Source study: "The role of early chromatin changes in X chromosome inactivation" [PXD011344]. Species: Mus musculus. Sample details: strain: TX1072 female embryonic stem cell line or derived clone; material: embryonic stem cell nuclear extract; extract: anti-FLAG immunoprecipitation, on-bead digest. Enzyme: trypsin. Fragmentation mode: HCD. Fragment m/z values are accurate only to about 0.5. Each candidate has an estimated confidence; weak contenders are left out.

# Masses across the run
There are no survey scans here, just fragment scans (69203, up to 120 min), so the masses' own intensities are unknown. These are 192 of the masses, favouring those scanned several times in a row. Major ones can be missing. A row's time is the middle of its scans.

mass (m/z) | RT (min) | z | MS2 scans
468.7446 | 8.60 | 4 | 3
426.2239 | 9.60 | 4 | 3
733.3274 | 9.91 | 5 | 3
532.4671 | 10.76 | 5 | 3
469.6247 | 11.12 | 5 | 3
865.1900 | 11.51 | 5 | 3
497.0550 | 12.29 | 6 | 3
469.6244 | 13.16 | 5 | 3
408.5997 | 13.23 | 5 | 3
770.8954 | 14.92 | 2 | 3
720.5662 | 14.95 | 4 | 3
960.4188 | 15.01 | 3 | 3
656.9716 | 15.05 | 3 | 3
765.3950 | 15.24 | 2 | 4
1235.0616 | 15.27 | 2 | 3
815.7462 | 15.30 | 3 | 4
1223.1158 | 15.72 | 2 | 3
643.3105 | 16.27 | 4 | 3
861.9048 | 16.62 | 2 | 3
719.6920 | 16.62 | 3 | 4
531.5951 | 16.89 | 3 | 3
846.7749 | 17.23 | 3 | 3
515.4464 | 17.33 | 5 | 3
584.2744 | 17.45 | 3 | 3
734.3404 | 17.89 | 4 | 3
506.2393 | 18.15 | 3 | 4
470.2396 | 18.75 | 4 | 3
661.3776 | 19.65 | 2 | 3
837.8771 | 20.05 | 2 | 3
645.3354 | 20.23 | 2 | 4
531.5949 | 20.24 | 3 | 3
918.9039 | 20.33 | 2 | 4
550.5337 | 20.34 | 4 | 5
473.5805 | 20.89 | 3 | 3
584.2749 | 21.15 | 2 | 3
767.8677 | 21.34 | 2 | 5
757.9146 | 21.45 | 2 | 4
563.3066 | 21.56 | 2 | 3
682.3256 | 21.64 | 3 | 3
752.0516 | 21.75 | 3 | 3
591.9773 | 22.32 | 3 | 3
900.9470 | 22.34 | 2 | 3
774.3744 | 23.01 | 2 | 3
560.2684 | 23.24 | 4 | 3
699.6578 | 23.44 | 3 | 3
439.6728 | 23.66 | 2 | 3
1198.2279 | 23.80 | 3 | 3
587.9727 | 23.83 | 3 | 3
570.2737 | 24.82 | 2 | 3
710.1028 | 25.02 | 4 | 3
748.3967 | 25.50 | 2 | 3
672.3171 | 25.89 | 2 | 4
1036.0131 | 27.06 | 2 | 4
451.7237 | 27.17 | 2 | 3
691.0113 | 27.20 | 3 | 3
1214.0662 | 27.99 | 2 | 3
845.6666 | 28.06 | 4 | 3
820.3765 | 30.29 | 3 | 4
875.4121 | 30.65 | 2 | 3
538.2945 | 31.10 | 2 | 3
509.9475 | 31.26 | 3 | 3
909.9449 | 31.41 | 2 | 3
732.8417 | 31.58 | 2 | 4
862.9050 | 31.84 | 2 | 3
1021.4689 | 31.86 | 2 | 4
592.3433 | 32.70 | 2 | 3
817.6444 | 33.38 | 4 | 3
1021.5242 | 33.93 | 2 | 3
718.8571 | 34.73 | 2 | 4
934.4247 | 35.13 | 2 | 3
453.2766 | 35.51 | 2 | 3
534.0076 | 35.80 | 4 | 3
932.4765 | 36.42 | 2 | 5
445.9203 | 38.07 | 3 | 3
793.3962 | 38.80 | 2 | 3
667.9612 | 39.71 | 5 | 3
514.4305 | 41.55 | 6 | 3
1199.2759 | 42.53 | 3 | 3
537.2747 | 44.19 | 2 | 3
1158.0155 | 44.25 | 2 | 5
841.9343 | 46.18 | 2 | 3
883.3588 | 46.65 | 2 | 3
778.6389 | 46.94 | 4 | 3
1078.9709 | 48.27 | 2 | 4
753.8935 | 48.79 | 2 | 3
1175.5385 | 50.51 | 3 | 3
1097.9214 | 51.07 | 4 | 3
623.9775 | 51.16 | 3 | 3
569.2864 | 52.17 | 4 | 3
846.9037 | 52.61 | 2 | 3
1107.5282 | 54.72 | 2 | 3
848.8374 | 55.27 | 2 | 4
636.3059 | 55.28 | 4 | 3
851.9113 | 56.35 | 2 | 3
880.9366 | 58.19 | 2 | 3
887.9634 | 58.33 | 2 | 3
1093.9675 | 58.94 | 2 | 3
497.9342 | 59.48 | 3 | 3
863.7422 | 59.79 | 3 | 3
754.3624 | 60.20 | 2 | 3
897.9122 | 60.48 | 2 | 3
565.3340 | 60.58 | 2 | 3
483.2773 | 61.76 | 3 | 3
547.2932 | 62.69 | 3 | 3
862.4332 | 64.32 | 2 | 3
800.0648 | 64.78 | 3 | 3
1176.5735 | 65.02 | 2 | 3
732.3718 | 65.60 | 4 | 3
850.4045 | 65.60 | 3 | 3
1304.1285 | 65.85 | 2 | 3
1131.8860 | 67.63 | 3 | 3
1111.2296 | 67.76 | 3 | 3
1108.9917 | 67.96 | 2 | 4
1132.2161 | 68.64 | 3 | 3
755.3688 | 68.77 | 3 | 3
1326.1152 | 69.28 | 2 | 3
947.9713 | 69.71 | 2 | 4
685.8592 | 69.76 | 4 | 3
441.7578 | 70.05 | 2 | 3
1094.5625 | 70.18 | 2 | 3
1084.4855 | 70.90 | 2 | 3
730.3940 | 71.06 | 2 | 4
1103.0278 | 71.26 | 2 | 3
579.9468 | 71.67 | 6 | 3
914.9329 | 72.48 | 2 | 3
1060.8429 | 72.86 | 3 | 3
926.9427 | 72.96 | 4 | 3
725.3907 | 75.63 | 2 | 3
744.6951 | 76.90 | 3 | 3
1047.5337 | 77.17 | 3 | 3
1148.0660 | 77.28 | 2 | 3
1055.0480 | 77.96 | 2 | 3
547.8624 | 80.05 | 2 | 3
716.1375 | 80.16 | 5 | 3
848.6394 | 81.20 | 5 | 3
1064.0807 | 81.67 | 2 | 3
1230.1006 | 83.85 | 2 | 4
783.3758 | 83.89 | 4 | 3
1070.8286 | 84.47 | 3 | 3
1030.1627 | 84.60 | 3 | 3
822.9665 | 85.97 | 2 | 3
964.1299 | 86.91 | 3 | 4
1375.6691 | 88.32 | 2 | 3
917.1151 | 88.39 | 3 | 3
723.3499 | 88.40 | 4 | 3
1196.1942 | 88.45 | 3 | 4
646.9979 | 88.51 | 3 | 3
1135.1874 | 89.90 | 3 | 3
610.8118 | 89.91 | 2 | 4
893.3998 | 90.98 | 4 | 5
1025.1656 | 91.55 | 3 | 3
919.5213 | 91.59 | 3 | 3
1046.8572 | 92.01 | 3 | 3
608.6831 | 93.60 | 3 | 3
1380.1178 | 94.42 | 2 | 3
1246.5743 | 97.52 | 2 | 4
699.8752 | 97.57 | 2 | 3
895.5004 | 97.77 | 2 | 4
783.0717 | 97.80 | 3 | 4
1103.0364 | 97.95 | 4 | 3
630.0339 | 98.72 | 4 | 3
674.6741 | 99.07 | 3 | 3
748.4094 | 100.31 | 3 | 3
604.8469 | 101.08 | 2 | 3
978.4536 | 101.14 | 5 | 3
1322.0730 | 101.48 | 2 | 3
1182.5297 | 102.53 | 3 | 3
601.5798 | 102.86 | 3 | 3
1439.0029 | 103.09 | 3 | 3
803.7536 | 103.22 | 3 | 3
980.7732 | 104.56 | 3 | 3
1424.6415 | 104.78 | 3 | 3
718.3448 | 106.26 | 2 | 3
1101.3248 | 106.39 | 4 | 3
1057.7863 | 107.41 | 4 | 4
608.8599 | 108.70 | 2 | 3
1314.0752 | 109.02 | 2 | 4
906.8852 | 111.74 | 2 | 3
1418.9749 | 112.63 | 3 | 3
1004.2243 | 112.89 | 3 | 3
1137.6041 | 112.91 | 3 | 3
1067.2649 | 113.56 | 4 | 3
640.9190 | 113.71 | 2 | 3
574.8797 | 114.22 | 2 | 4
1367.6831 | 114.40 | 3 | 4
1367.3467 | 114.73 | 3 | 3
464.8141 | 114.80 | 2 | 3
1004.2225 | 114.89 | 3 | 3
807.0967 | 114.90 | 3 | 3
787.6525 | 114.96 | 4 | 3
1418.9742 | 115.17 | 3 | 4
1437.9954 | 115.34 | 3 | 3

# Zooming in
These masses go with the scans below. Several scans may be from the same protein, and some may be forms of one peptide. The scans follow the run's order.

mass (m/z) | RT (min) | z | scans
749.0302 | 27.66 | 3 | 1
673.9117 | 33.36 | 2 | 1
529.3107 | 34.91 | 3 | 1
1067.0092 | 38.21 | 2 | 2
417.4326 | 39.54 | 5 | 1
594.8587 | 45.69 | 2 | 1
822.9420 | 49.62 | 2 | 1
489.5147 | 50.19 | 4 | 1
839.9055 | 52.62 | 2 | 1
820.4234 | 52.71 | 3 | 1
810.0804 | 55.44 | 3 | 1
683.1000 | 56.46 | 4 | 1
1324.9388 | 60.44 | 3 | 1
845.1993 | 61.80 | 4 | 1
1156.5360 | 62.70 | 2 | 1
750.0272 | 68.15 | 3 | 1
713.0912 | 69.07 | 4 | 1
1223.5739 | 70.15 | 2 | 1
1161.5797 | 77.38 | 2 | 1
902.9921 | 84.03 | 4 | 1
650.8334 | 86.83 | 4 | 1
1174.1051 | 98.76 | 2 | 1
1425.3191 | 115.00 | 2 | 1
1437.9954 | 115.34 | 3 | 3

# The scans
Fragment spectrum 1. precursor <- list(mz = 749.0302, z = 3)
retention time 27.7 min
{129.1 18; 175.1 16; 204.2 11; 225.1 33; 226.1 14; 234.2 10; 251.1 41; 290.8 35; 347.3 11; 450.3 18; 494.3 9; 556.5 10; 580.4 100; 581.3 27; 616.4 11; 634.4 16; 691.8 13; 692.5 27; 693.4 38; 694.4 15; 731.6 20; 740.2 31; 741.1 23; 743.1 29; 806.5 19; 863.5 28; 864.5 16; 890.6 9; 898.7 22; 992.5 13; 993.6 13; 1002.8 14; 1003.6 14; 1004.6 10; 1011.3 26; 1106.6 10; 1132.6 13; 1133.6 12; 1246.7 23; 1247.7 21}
Proposed peptide: HSPQPSPSSSFNEGLLPGNHR [secure, 99%]
From: Angiomotin-like protein 2 (Amotl2, Q8K371)
Peak annotations:
175.1,y1
225.1,b2
290.8,y5^2+
347.3,y6^2+
450.3,b4
580.4,y5
581.3,y5 isotope
616.4,b6-H2O
634.4,b6
691.8,b13^2+
693.4,y6
694.4,y6 isotope
743.1,parent-H2O^3+
806.5,y7
863.5,y8
864.5,y8 isotope
898.7,y17^2+
992.5,y9
1011.3,y19^2+
1106.6,y10

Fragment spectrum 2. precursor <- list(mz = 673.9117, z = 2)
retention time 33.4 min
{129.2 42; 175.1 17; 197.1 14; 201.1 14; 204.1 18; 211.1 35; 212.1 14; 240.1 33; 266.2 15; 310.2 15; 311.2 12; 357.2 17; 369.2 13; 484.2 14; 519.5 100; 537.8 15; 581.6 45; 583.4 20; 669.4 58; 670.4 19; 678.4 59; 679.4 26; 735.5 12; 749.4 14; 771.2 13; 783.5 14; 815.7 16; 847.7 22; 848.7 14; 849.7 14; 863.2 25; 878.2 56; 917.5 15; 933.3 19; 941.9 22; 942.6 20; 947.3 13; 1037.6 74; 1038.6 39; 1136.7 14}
Proposed peptide: LPVPSAIPKPATR [probable, 90%]
From: Proline/serine-rich coiled-coil protein 1 (Psrc1, Q9D0P7)
Peak annotations:
175.1,y1
211.1,b2
310.2,b3
519.5,y10^2+
669.4,y6
670.4,y6 isotope
678.4,b7
679.4,b7 isotope
1037.6,y10
1038.6,y10 isotope
1136.7,y11

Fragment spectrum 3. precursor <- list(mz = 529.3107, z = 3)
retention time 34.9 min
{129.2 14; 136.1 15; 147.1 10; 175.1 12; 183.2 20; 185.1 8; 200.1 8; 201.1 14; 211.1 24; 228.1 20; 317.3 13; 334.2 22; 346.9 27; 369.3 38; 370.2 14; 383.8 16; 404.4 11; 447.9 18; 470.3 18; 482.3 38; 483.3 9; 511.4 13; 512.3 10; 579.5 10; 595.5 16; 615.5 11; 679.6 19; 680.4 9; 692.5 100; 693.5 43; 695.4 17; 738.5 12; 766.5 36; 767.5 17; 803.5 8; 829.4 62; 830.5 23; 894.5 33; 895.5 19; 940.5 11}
Proposed peptide: SPGRSPLAQPILPPR [secure, 99%]
From: Proline/serine-rich coiled-coil protein 1 (Psrc1, Q9D0P7)
Peak annotations:
175.1,y1
185.1,b2
346.9,y6^2+
369.3,y3
370.2,y3 isotope
383.8,b8^2+
447.9,b9^2+
482.3,y4
483.3,y4 isotope
595.5,y5
692.5,y6
693.5,y6 isotope
695.4,b7
766.5,b8
767.5,b8 isotope
803.5,y7-NH3
894.5,b9
895.5,b9 isotope

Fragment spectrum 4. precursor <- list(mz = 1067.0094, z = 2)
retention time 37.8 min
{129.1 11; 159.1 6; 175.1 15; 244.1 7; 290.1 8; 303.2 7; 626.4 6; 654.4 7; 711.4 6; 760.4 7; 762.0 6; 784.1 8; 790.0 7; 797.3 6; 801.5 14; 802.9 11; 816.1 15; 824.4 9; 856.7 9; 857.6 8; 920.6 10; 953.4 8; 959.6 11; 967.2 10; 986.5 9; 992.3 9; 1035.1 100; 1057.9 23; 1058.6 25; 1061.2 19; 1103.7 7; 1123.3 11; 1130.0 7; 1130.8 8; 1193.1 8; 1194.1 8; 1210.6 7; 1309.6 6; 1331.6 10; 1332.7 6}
Proposed peptide: QER[Methyl]MRSREDEDALEQAR [outside chance, 25%]; alternatively QERMR[Methyl]SREDEDALEQAR [outside chance, 25%]; alternatively QERMRSR[Methyl]EDEDALEQAR [outside chance, 20%]
From: Bromodomain-containing protein 4 (Brd4, Q9ESU6), if the peptide is right
Peak annotations (first sequence):
175.1,y1
816.1,b13^2+
1057.9,parent-H2O^2+
1331.6,y11 or b10

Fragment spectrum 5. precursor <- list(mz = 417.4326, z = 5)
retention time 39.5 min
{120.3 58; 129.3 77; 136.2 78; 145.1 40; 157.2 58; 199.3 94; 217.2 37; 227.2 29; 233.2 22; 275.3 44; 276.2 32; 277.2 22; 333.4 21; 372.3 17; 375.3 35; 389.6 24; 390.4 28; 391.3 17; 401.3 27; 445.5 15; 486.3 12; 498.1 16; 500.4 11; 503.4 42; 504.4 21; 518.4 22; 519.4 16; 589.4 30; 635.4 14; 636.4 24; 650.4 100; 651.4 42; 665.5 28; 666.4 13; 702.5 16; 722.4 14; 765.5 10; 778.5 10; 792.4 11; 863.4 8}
Proposed peptide: LIYEEKLEASELFKDKK [secure, 99%]
From: Unconventional myosin-Ib (Myo1b, P46735)
Peak annotations:
120.3,F immonium
136.2,Y immonium
199.3,a2
227.2,b2
275.3,y2
333.4,y5^2+
372.3,b3-H2O or y3-H2O
390.4,y3 or b3
445.5,b7^2+
498.1,y8^2+
500.4,y4-H2O
518.4,y4
665.5,y5
666.4,y5 isotope
778.5,y6

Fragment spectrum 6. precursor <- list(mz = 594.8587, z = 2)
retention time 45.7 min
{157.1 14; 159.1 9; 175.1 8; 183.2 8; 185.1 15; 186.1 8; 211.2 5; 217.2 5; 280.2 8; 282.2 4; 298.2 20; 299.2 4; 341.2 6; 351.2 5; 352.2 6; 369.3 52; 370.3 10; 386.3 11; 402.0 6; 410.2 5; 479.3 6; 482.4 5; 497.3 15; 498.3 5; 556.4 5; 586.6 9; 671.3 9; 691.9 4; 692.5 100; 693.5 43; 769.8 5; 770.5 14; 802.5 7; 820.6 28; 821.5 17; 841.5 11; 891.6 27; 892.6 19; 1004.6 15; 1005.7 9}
Against scan 3, this peptide measures about 397.21 Da lighter. Shared peaks include that scan's b2, y1, y4 and y6. Shifted by that mass: that scan's b7 to 298.2 (b3 here), b9 to 497.3 (b5 here).
Proposed peptide: SPLAQPILPPR [secure, 99%]
From: Proline/serine-rich coiled-coil protein 1 (Psrc1, Q9D0P7)
Peak annotations:
157.1,a2 or y1-H2O
175.1,y1
185.1,b2
280.2,b3-H2O
298.2,b3
341.2,a4
369.3,y3 or b4
479.3,b5-H2O
482.4,y4
497.3,b5
498.3,b5 isotope
586.6,parent-NH3^2+
692.5,y6
693.5,y6 isotope
820.6,y7
821.5,y7 isotope
891.6,y8
892.6,y8 isotope
1004.6,y9
1005.7,y9 isotope

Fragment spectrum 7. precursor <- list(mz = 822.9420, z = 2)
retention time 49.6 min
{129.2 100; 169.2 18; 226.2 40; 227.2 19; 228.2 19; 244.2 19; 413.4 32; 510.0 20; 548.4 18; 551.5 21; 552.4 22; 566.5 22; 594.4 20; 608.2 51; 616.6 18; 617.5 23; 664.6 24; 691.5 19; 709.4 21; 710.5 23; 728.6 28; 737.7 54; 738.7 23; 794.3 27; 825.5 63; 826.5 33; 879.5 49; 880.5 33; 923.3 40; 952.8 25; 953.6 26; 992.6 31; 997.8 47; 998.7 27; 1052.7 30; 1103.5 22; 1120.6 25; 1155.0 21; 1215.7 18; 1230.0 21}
Proposed peptide: unassigned

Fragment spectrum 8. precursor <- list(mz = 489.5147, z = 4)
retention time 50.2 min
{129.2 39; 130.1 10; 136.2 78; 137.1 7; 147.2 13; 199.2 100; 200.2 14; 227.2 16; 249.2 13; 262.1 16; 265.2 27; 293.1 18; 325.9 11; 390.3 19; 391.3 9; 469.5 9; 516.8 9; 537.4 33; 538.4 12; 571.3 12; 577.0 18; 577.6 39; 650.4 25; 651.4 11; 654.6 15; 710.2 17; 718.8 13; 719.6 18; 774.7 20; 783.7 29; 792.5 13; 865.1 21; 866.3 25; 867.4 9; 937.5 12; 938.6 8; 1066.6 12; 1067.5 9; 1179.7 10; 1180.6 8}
Against scan 5, this peptide measures about 128.10 Da lighter. The peaks in common include that scan's b2. Shifted by that mass: scan 5's y2 to 147.2 (y1 here), y5 to 537.4 (y4 here), y6 to 650.4 (y5 here).
Proposed peptide: LIYEEKLEASELFKDK [secure, 99%]
From: Unconventional myosin-Ib (Myo1b, P46735)
Peak annotations:
129.2,y1-H2O
136.2,Y immonium
147.2,y1
199.2,a2
227.2,b2
262.1,y2
325.9,y5^2+
390.3,y3 or b3
469.5,y8^2+
537.4,y4
538.4,y4 isotope
650.4,y5
651.4,y5 isotope
654.6,y11^2+
710.2,b12^2+ or y12-H2O^2+
718.8,y12^2+
774.7,b13-H2O^2+ or y13-H2O^2+
783.7,y13^2+ or b13^2+
865.1,y14^2+
937.5,y8
938.6,y8 isotope
1066.6,y9
1067.5,y9 isotope
1179.7,y10
1180.6,y10 isotope

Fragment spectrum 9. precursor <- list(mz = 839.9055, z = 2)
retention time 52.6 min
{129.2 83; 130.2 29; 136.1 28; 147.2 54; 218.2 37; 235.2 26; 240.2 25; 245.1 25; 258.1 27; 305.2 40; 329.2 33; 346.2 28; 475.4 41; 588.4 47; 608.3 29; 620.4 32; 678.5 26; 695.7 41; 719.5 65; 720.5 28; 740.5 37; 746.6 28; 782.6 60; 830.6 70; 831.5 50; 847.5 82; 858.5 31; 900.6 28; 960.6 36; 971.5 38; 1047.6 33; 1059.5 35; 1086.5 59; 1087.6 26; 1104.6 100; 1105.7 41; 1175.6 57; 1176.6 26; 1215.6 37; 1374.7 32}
Proposed peptide: DFSRYNYLSLDSAK [probable, 90%]
From: Unconventional myosin-Ib (Myo1b, P46735)
Peak annotations:
129.2,y1-H2O
136.1,Y immonium
147.2,y1
218.2,y2
235.2,a2
245.1,b2-H2O
305.2,y3
620.4,y6
782.6,y13^2+
1059.5,b8
1374.7,b11

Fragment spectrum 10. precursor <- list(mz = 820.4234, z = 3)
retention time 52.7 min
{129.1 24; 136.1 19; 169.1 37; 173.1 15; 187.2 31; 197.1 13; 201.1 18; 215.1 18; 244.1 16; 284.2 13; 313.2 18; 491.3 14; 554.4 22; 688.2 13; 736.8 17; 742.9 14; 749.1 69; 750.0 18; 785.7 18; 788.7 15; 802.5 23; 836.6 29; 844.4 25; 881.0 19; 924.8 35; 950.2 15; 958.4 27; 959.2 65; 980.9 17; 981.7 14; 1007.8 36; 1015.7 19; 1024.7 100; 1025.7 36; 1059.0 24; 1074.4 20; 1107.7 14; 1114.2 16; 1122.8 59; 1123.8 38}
Proposed peptide: LTPVSLSNSPIKGVDCQEVSQEK via the M+1 peak [probable, 90%]
From: Transcriptional regulator ATRX (Atrx, Q61687)
Peak annotations:
129.1,y1-H2O
187.2,a2
197.1,b2-H2O
215.1,b2
284.2,a3
491.3,y4
749.1,y21^3+
881.0,y16^2+
924.8,y17^2+
980.9,y18^2+
1015.7,y19-H2O^2+
1024.7,y19^2+
1074.4,y20^2+
1122.8,y21^2+

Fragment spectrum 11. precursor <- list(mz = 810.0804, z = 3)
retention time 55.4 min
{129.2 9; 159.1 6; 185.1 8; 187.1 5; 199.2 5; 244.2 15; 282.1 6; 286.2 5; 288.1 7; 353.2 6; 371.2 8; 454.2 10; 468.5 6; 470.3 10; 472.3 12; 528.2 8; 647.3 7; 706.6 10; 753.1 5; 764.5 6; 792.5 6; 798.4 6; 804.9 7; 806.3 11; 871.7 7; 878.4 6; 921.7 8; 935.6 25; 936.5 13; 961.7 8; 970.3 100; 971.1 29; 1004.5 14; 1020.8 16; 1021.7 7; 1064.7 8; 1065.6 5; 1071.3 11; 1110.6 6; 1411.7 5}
Proposed peptide: ADTTTPTTIDPIHEPPSLAPEPK [secure, 99%]
From: Bromodomain-containing protein 4 (Brd4, Q9ESU6)
Peak annotations:
129.2,y1-H2O
159.1,a2
187.1,b2
244.2,y2
288.1,b3
468.5,y9^2+
470.3,y4
472.3,b5-H2O
647.3,y18^3+
706.6,y13^2+
921.7,y17^2+
935.6,y9
936.5,y9 isotope
970.3,y18^2+
1020.8,y19^2+
1064.7,y10
1065.6,y10 isotope
1071.3,y20^2+
1411.7,y13

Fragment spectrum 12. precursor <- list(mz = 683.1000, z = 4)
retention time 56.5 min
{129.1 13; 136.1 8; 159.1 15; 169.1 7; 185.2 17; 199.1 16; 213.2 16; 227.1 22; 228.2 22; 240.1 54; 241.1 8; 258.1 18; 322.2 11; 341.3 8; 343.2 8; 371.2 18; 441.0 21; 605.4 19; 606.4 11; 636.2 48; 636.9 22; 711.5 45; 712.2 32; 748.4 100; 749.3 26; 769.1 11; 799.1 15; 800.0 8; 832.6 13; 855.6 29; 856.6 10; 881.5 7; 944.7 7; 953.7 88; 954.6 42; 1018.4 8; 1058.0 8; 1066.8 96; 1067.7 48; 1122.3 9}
Proposed peptide: GTVIVQPEPVLNEDKDDFKGPEFR [probable, 90%]
From: Transcriptional regulator ATRX (Atrx, Q61687)
Peak annotations:
159.1,b2
240.1,b3-H2O
258.1,b3
322.2,y2
343.2,a4
371.2,b4
441.0,y7^2+
605.4,y5
636.2,y16^3+
711.5,y18^3+
799.1,y13^2+
855.6,y14^2+
944.7,y16-H2O^2+
953.7,y16^2+
1018.4,y17^2+
1066.8,y18^2+

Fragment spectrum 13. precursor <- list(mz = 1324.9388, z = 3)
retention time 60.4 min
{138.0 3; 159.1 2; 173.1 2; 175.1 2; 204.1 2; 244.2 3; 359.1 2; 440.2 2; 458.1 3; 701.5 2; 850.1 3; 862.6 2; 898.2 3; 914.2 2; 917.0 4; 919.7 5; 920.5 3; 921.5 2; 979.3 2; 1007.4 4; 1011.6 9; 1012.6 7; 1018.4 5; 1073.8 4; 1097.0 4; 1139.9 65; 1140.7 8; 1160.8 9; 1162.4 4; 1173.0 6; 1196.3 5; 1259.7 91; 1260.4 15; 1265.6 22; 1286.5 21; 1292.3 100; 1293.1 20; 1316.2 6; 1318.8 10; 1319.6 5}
Proposed peptide: not identified

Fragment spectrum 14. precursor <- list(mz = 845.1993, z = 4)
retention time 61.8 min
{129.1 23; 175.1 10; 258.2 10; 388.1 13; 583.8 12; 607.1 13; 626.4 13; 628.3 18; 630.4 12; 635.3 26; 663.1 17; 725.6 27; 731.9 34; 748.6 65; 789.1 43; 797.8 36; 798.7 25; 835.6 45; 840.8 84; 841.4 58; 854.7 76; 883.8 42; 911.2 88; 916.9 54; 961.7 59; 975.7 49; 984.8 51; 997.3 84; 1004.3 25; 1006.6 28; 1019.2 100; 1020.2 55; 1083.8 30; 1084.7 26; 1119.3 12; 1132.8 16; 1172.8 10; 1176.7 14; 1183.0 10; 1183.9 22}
Proposed peptide: unknown

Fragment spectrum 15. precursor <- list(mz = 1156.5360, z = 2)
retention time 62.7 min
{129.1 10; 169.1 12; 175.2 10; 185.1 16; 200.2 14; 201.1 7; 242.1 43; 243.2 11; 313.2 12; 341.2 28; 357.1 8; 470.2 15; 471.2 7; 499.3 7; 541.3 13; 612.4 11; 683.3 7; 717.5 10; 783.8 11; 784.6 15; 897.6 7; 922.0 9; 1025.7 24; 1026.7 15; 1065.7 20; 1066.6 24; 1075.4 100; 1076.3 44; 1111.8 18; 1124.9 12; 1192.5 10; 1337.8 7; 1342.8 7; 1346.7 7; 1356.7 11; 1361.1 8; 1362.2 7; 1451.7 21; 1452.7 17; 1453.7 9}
Proposed peptide: not identified

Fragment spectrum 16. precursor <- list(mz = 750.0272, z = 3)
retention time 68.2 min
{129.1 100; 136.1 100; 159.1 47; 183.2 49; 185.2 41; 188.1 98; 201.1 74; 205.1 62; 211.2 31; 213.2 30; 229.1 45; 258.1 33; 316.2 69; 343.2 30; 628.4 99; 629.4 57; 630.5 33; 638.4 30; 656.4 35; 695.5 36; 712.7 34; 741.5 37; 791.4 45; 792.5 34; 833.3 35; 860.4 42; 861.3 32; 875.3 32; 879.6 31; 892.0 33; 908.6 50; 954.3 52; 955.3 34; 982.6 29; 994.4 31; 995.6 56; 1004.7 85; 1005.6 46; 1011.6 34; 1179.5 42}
Proposed peptide: unknown

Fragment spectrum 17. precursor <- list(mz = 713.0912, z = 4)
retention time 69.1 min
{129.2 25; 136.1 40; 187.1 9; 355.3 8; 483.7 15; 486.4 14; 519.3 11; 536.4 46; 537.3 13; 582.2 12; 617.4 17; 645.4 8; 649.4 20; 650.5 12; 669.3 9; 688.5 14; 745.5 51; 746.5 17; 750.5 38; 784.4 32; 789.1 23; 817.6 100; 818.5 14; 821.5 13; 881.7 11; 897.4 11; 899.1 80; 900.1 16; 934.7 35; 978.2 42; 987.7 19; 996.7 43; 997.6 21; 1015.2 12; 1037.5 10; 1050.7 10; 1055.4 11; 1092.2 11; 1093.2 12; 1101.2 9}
Proposed peptide: MAAAGGTVSGPSSACKPGRSTTGAPSAAADSK [uncertain, 60%]
From: E3 ubiquitin-protein ligase HECTD1 (Hectd1, Q69ZR2), if the peptide is right
Peak annotations:
129.2,y1-H2O
649.4,y7
817.6,y9
818.5,y9 isotope
987.7,b12
1015.2,y22-H2O^2+
1092.2,b25-H2O^2+
1101.2,b25^2+

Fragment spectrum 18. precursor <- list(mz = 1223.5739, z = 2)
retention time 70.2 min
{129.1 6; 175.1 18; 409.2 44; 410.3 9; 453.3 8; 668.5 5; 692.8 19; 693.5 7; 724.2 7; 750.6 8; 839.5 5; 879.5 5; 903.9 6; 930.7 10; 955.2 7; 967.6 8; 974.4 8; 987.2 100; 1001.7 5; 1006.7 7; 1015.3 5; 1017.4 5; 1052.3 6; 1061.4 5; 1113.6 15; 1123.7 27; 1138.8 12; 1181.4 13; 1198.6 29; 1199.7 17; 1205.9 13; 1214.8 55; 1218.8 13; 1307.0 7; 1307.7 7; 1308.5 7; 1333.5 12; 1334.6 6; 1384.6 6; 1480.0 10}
Proposed peptide: AESADSLGSEDRDLLYSIDAYR [probable, 90%]
From: Anillin (Anln, Q8K298)
Peak annotations:
175.1,y1
409.2,y3
410.3,y3 isotope
692.8,y11^2+
724.2,y6
750.6,y12^2+
987.2,y17^2+
1113.6,y9
1123.7,y20^2+
1214.8,parent-H2O^2+
1333.5,b13
1334.6,b13 isotope
1384.6,y11

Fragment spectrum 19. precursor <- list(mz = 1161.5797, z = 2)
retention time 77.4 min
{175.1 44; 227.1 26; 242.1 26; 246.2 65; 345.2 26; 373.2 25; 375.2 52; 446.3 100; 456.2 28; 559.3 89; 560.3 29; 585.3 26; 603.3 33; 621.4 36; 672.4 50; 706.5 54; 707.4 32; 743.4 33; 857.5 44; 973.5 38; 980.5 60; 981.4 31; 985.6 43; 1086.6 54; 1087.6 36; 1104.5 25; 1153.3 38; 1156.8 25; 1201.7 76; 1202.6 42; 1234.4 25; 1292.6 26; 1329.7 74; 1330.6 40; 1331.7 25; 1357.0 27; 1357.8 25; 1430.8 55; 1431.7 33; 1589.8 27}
Proposed peptide: GIFSSELGTTQDTQNALLAEAR [secure, 99%]
From: DNA-dependent protein kinase catalytic subunit (Prkdc, P97313)
Peak annotations:
175.1,y1
246.2,y2
375.2,y3
446.3,y4
559.3,y5
560.3,y5 isotope
603.3,b6-H2O
621.4,b6
672.4,y6
743.4,y7
857.5,y8
985.6,y9
1086.6,y10
1087.6,y10 isotope
1104.5,b11-NH3
1201.7,y11
1202.6,y11 isotope
1329.7,y12
1330.6,y12 isotope
1430.8,y13
1431.7,y13 isotope

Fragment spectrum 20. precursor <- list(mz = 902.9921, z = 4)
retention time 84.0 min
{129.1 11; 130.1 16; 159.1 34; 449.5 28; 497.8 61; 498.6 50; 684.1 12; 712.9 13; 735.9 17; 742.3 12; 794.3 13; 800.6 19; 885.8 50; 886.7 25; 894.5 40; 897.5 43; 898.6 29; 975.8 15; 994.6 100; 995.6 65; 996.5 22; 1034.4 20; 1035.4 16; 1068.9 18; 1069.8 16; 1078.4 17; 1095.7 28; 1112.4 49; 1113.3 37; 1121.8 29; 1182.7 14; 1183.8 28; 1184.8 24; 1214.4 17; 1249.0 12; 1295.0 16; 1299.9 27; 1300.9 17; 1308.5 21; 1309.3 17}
Proposed peptide: RETFVLKDSPVRDLLPTVSSWSTPPPSSLAGLR [uncertain, 60%]
From: Proline/serine-rich coiled-coil protein 1 (Psrc1, Q9D0P7), if the peptide is right
Peak annotations:
129.1,a1
159.1,W immonium
449.5,y9^2+
497.8,y10^2+
800.6,y8
885.8,b15^2+
897.5,y9
898.6,y9 isotope
975.8,b17-H2O^2+
994.6,y10
995.6,y10 isotope
1034.4,b18^2+
1068.9,b19-H2O^2+
1095.7,y11
1112.4,b20-H2O^2+
1182.7,y12
1214.4,b21^2+
1249.0,b22-H2O^2+
1308.5,b23^2+

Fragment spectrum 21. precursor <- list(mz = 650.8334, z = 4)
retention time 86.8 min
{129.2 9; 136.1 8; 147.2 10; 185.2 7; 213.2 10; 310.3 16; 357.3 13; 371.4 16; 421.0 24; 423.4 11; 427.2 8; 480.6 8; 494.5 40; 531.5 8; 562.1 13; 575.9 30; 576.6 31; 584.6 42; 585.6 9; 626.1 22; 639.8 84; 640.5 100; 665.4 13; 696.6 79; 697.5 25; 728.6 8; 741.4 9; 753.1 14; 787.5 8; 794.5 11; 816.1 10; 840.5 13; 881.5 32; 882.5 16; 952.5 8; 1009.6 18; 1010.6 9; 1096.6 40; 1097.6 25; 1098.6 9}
Proposed peptide: GERNFHVFYQLLSGASEELLYK [secure, 99%]
From: Unconventional myosin-Ib (Myo1b, P46735)
Peak annotations:
129.2,y1-H2O
136.1,Y immonium
147.2,y1
310.3,y2
371.4,b6^2+
421.0,b7^2+
423.4,y3
494.5,b8^2+
531.5,b13^3+
575.9,b9^2+
639.8,b10^2+
665.4,y5
696.6,b11^2+
741.4,b6
753.1,b12^2+
787.5,b13-H2O^2+
794.5,y6
816.1,b14-H2O^2+
840.5,b7
881.5,y7
882.5,y7 isotope
952.5,y8
1009.6,y9
1010.6,y9 isotope
1096.6,y10
1097.6,y10 isotope

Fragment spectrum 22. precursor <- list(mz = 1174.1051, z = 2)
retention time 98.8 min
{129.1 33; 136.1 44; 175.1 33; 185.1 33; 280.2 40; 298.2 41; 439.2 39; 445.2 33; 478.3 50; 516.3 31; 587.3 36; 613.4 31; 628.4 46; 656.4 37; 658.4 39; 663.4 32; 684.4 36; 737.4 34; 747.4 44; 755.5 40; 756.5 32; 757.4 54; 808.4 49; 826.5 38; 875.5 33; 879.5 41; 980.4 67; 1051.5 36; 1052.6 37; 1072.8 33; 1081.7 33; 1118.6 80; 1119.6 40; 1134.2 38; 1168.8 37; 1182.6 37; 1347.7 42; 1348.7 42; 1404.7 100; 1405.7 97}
Proposed peptide: SVPSIFAAAVGTQGWQGLVSSER [probable, 90%]
From: Angiomotin-like protein 2 (Amotl2, Q8K371)
Peak annotations:
175.1,y1
478.3,y4
613.4,b6-H2O
684.4,b7-H2O
747.4,y7
755.5,b8-H2O
826.5,b9-H2O
875.5,y8
1118.6,y10
1119.6,y10 isotope
1347.7,y12
1348.7,y12 isotope
1404.7,y13
1405.7,y13 isotope

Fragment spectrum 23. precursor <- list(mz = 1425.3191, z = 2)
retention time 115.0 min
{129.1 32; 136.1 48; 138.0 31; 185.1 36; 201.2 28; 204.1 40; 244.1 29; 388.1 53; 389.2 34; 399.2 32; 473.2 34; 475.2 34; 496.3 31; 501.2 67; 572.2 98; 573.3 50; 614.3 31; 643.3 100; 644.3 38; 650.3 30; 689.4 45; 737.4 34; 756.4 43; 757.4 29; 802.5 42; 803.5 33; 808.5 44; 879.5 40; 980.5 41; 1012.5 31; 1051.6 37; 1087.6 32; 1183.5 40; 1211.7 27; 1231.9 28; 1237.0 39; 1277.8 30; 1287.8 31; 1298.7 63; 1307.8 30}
Proposed peptide: not identified

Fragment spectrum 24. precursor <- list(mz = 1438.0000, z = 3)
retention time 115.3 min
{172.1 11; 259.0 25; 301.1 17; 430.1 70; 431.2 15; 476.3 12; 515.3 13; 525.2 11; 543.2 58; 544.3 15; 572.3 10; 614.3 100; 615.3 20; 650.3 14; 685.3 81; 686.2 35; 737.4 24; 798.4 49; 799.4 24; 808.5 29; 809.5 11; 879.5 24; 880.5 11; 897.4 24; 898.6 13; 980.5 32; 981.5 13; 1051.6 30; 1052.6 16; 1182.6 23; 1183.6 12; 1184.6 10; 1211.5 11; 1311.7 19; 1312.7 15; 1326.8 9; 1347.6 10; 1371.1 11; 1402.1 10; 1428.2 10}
Proposed peptide: no peptide assigned

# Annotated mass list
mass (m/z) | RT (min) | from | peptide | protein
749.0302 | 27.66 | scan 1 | HSPQPSPSSSFNEGLLPGNHR | Amotl2
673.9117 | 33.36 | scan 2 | LPVPSAIPKPATR | Psrc1
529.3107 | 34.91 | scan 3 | SPGRSPLAQPILPPR | Psrc1
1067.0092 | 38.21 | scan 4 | QER[Methyl]MRSREDEDALEQAR (only a guess) | Brd4, if the peptide is right
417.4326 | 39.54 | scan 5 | LIYEEKLEASELFKDKK | Myo1b
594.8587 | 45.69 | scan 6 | SPLAQPILPPR | Psrc1
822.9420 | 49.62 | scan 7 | unknown | -
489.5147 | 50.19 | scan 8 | LIYEEKLEASELFKDK | Myo1b
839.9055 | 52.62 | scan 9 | DFSRYNYLSLDSAK | Myo1b
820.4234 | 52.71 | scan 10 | LTPVSLSNSPIKGVDCQEVSQEK via the M+1 peak | Atrx
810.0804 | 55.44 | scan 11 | ADTTTPTTIDPIHEPPSLAPEPK | Brd4
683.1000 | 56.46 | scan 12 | GTVIVQPEPVLNEDKDDFKGPEFR | Atrx
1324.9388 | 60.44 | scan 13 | unknown | -
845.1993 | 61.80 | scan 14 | unknown | -
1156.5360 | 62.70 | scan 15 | unknown | -
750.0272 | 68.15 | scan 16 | unknown | -
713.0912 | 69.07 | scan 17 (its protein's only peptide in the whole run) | MAAAGGTVSGPSSACKPGRSTTGAPSAAADSK (uncertain) | Hectd1, if the peptide is right (rests on one peptide)
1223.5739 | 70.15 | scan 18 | AESADSLGSEDRDLLYSIDAYR | Anln
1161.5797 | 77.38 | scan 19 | GIFSSELGTTQDTQNALLAEAR | Prkdc
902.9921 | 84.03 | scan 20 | RETFVLKDSPVRDLLPTVSSWSTPPPSSLAGLR (uncertain) | Psrc1, if the peptide is right
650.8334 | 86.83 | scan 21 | GERNFHVFYQLLSGASEELLYK | Myo1b
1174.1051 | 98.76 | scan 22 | SVPSIFAAAVGTQGWQGLVSSER | Amotl2
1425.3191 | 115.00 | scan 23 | unknown | -
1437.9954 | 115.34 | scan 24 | unknown | -

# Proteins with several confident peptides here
- Scans 1 and 22: 2 peptides of Angiomotin-like protein 2 (Amotl2, Q8K371). These scans cover residues 598-618 and 664-686 of its 772 residues.
- Scans 2, 3 and 6: 3 peptides of Proline/serine-rich coiled-coil protein 1 (Psrc1, Q9D0P7). These scans cover residues 185-199 and 244-256 of its 329 residues. Scan 20 may belong here too.
- Scans 5, 8, 9 and 21: 4 peptides of Unconventional myosin-Ib (Myo1b, P46735). These scans cover residues 201-222, 228-241 and 907-923 of its 1107 residues.
- Scans 10 and 12: 2 peptides of Transcriptional regulator ATRX (Atrx, Q61687). These scans cover residues 123-146 and 582-604 of its 2476 residues.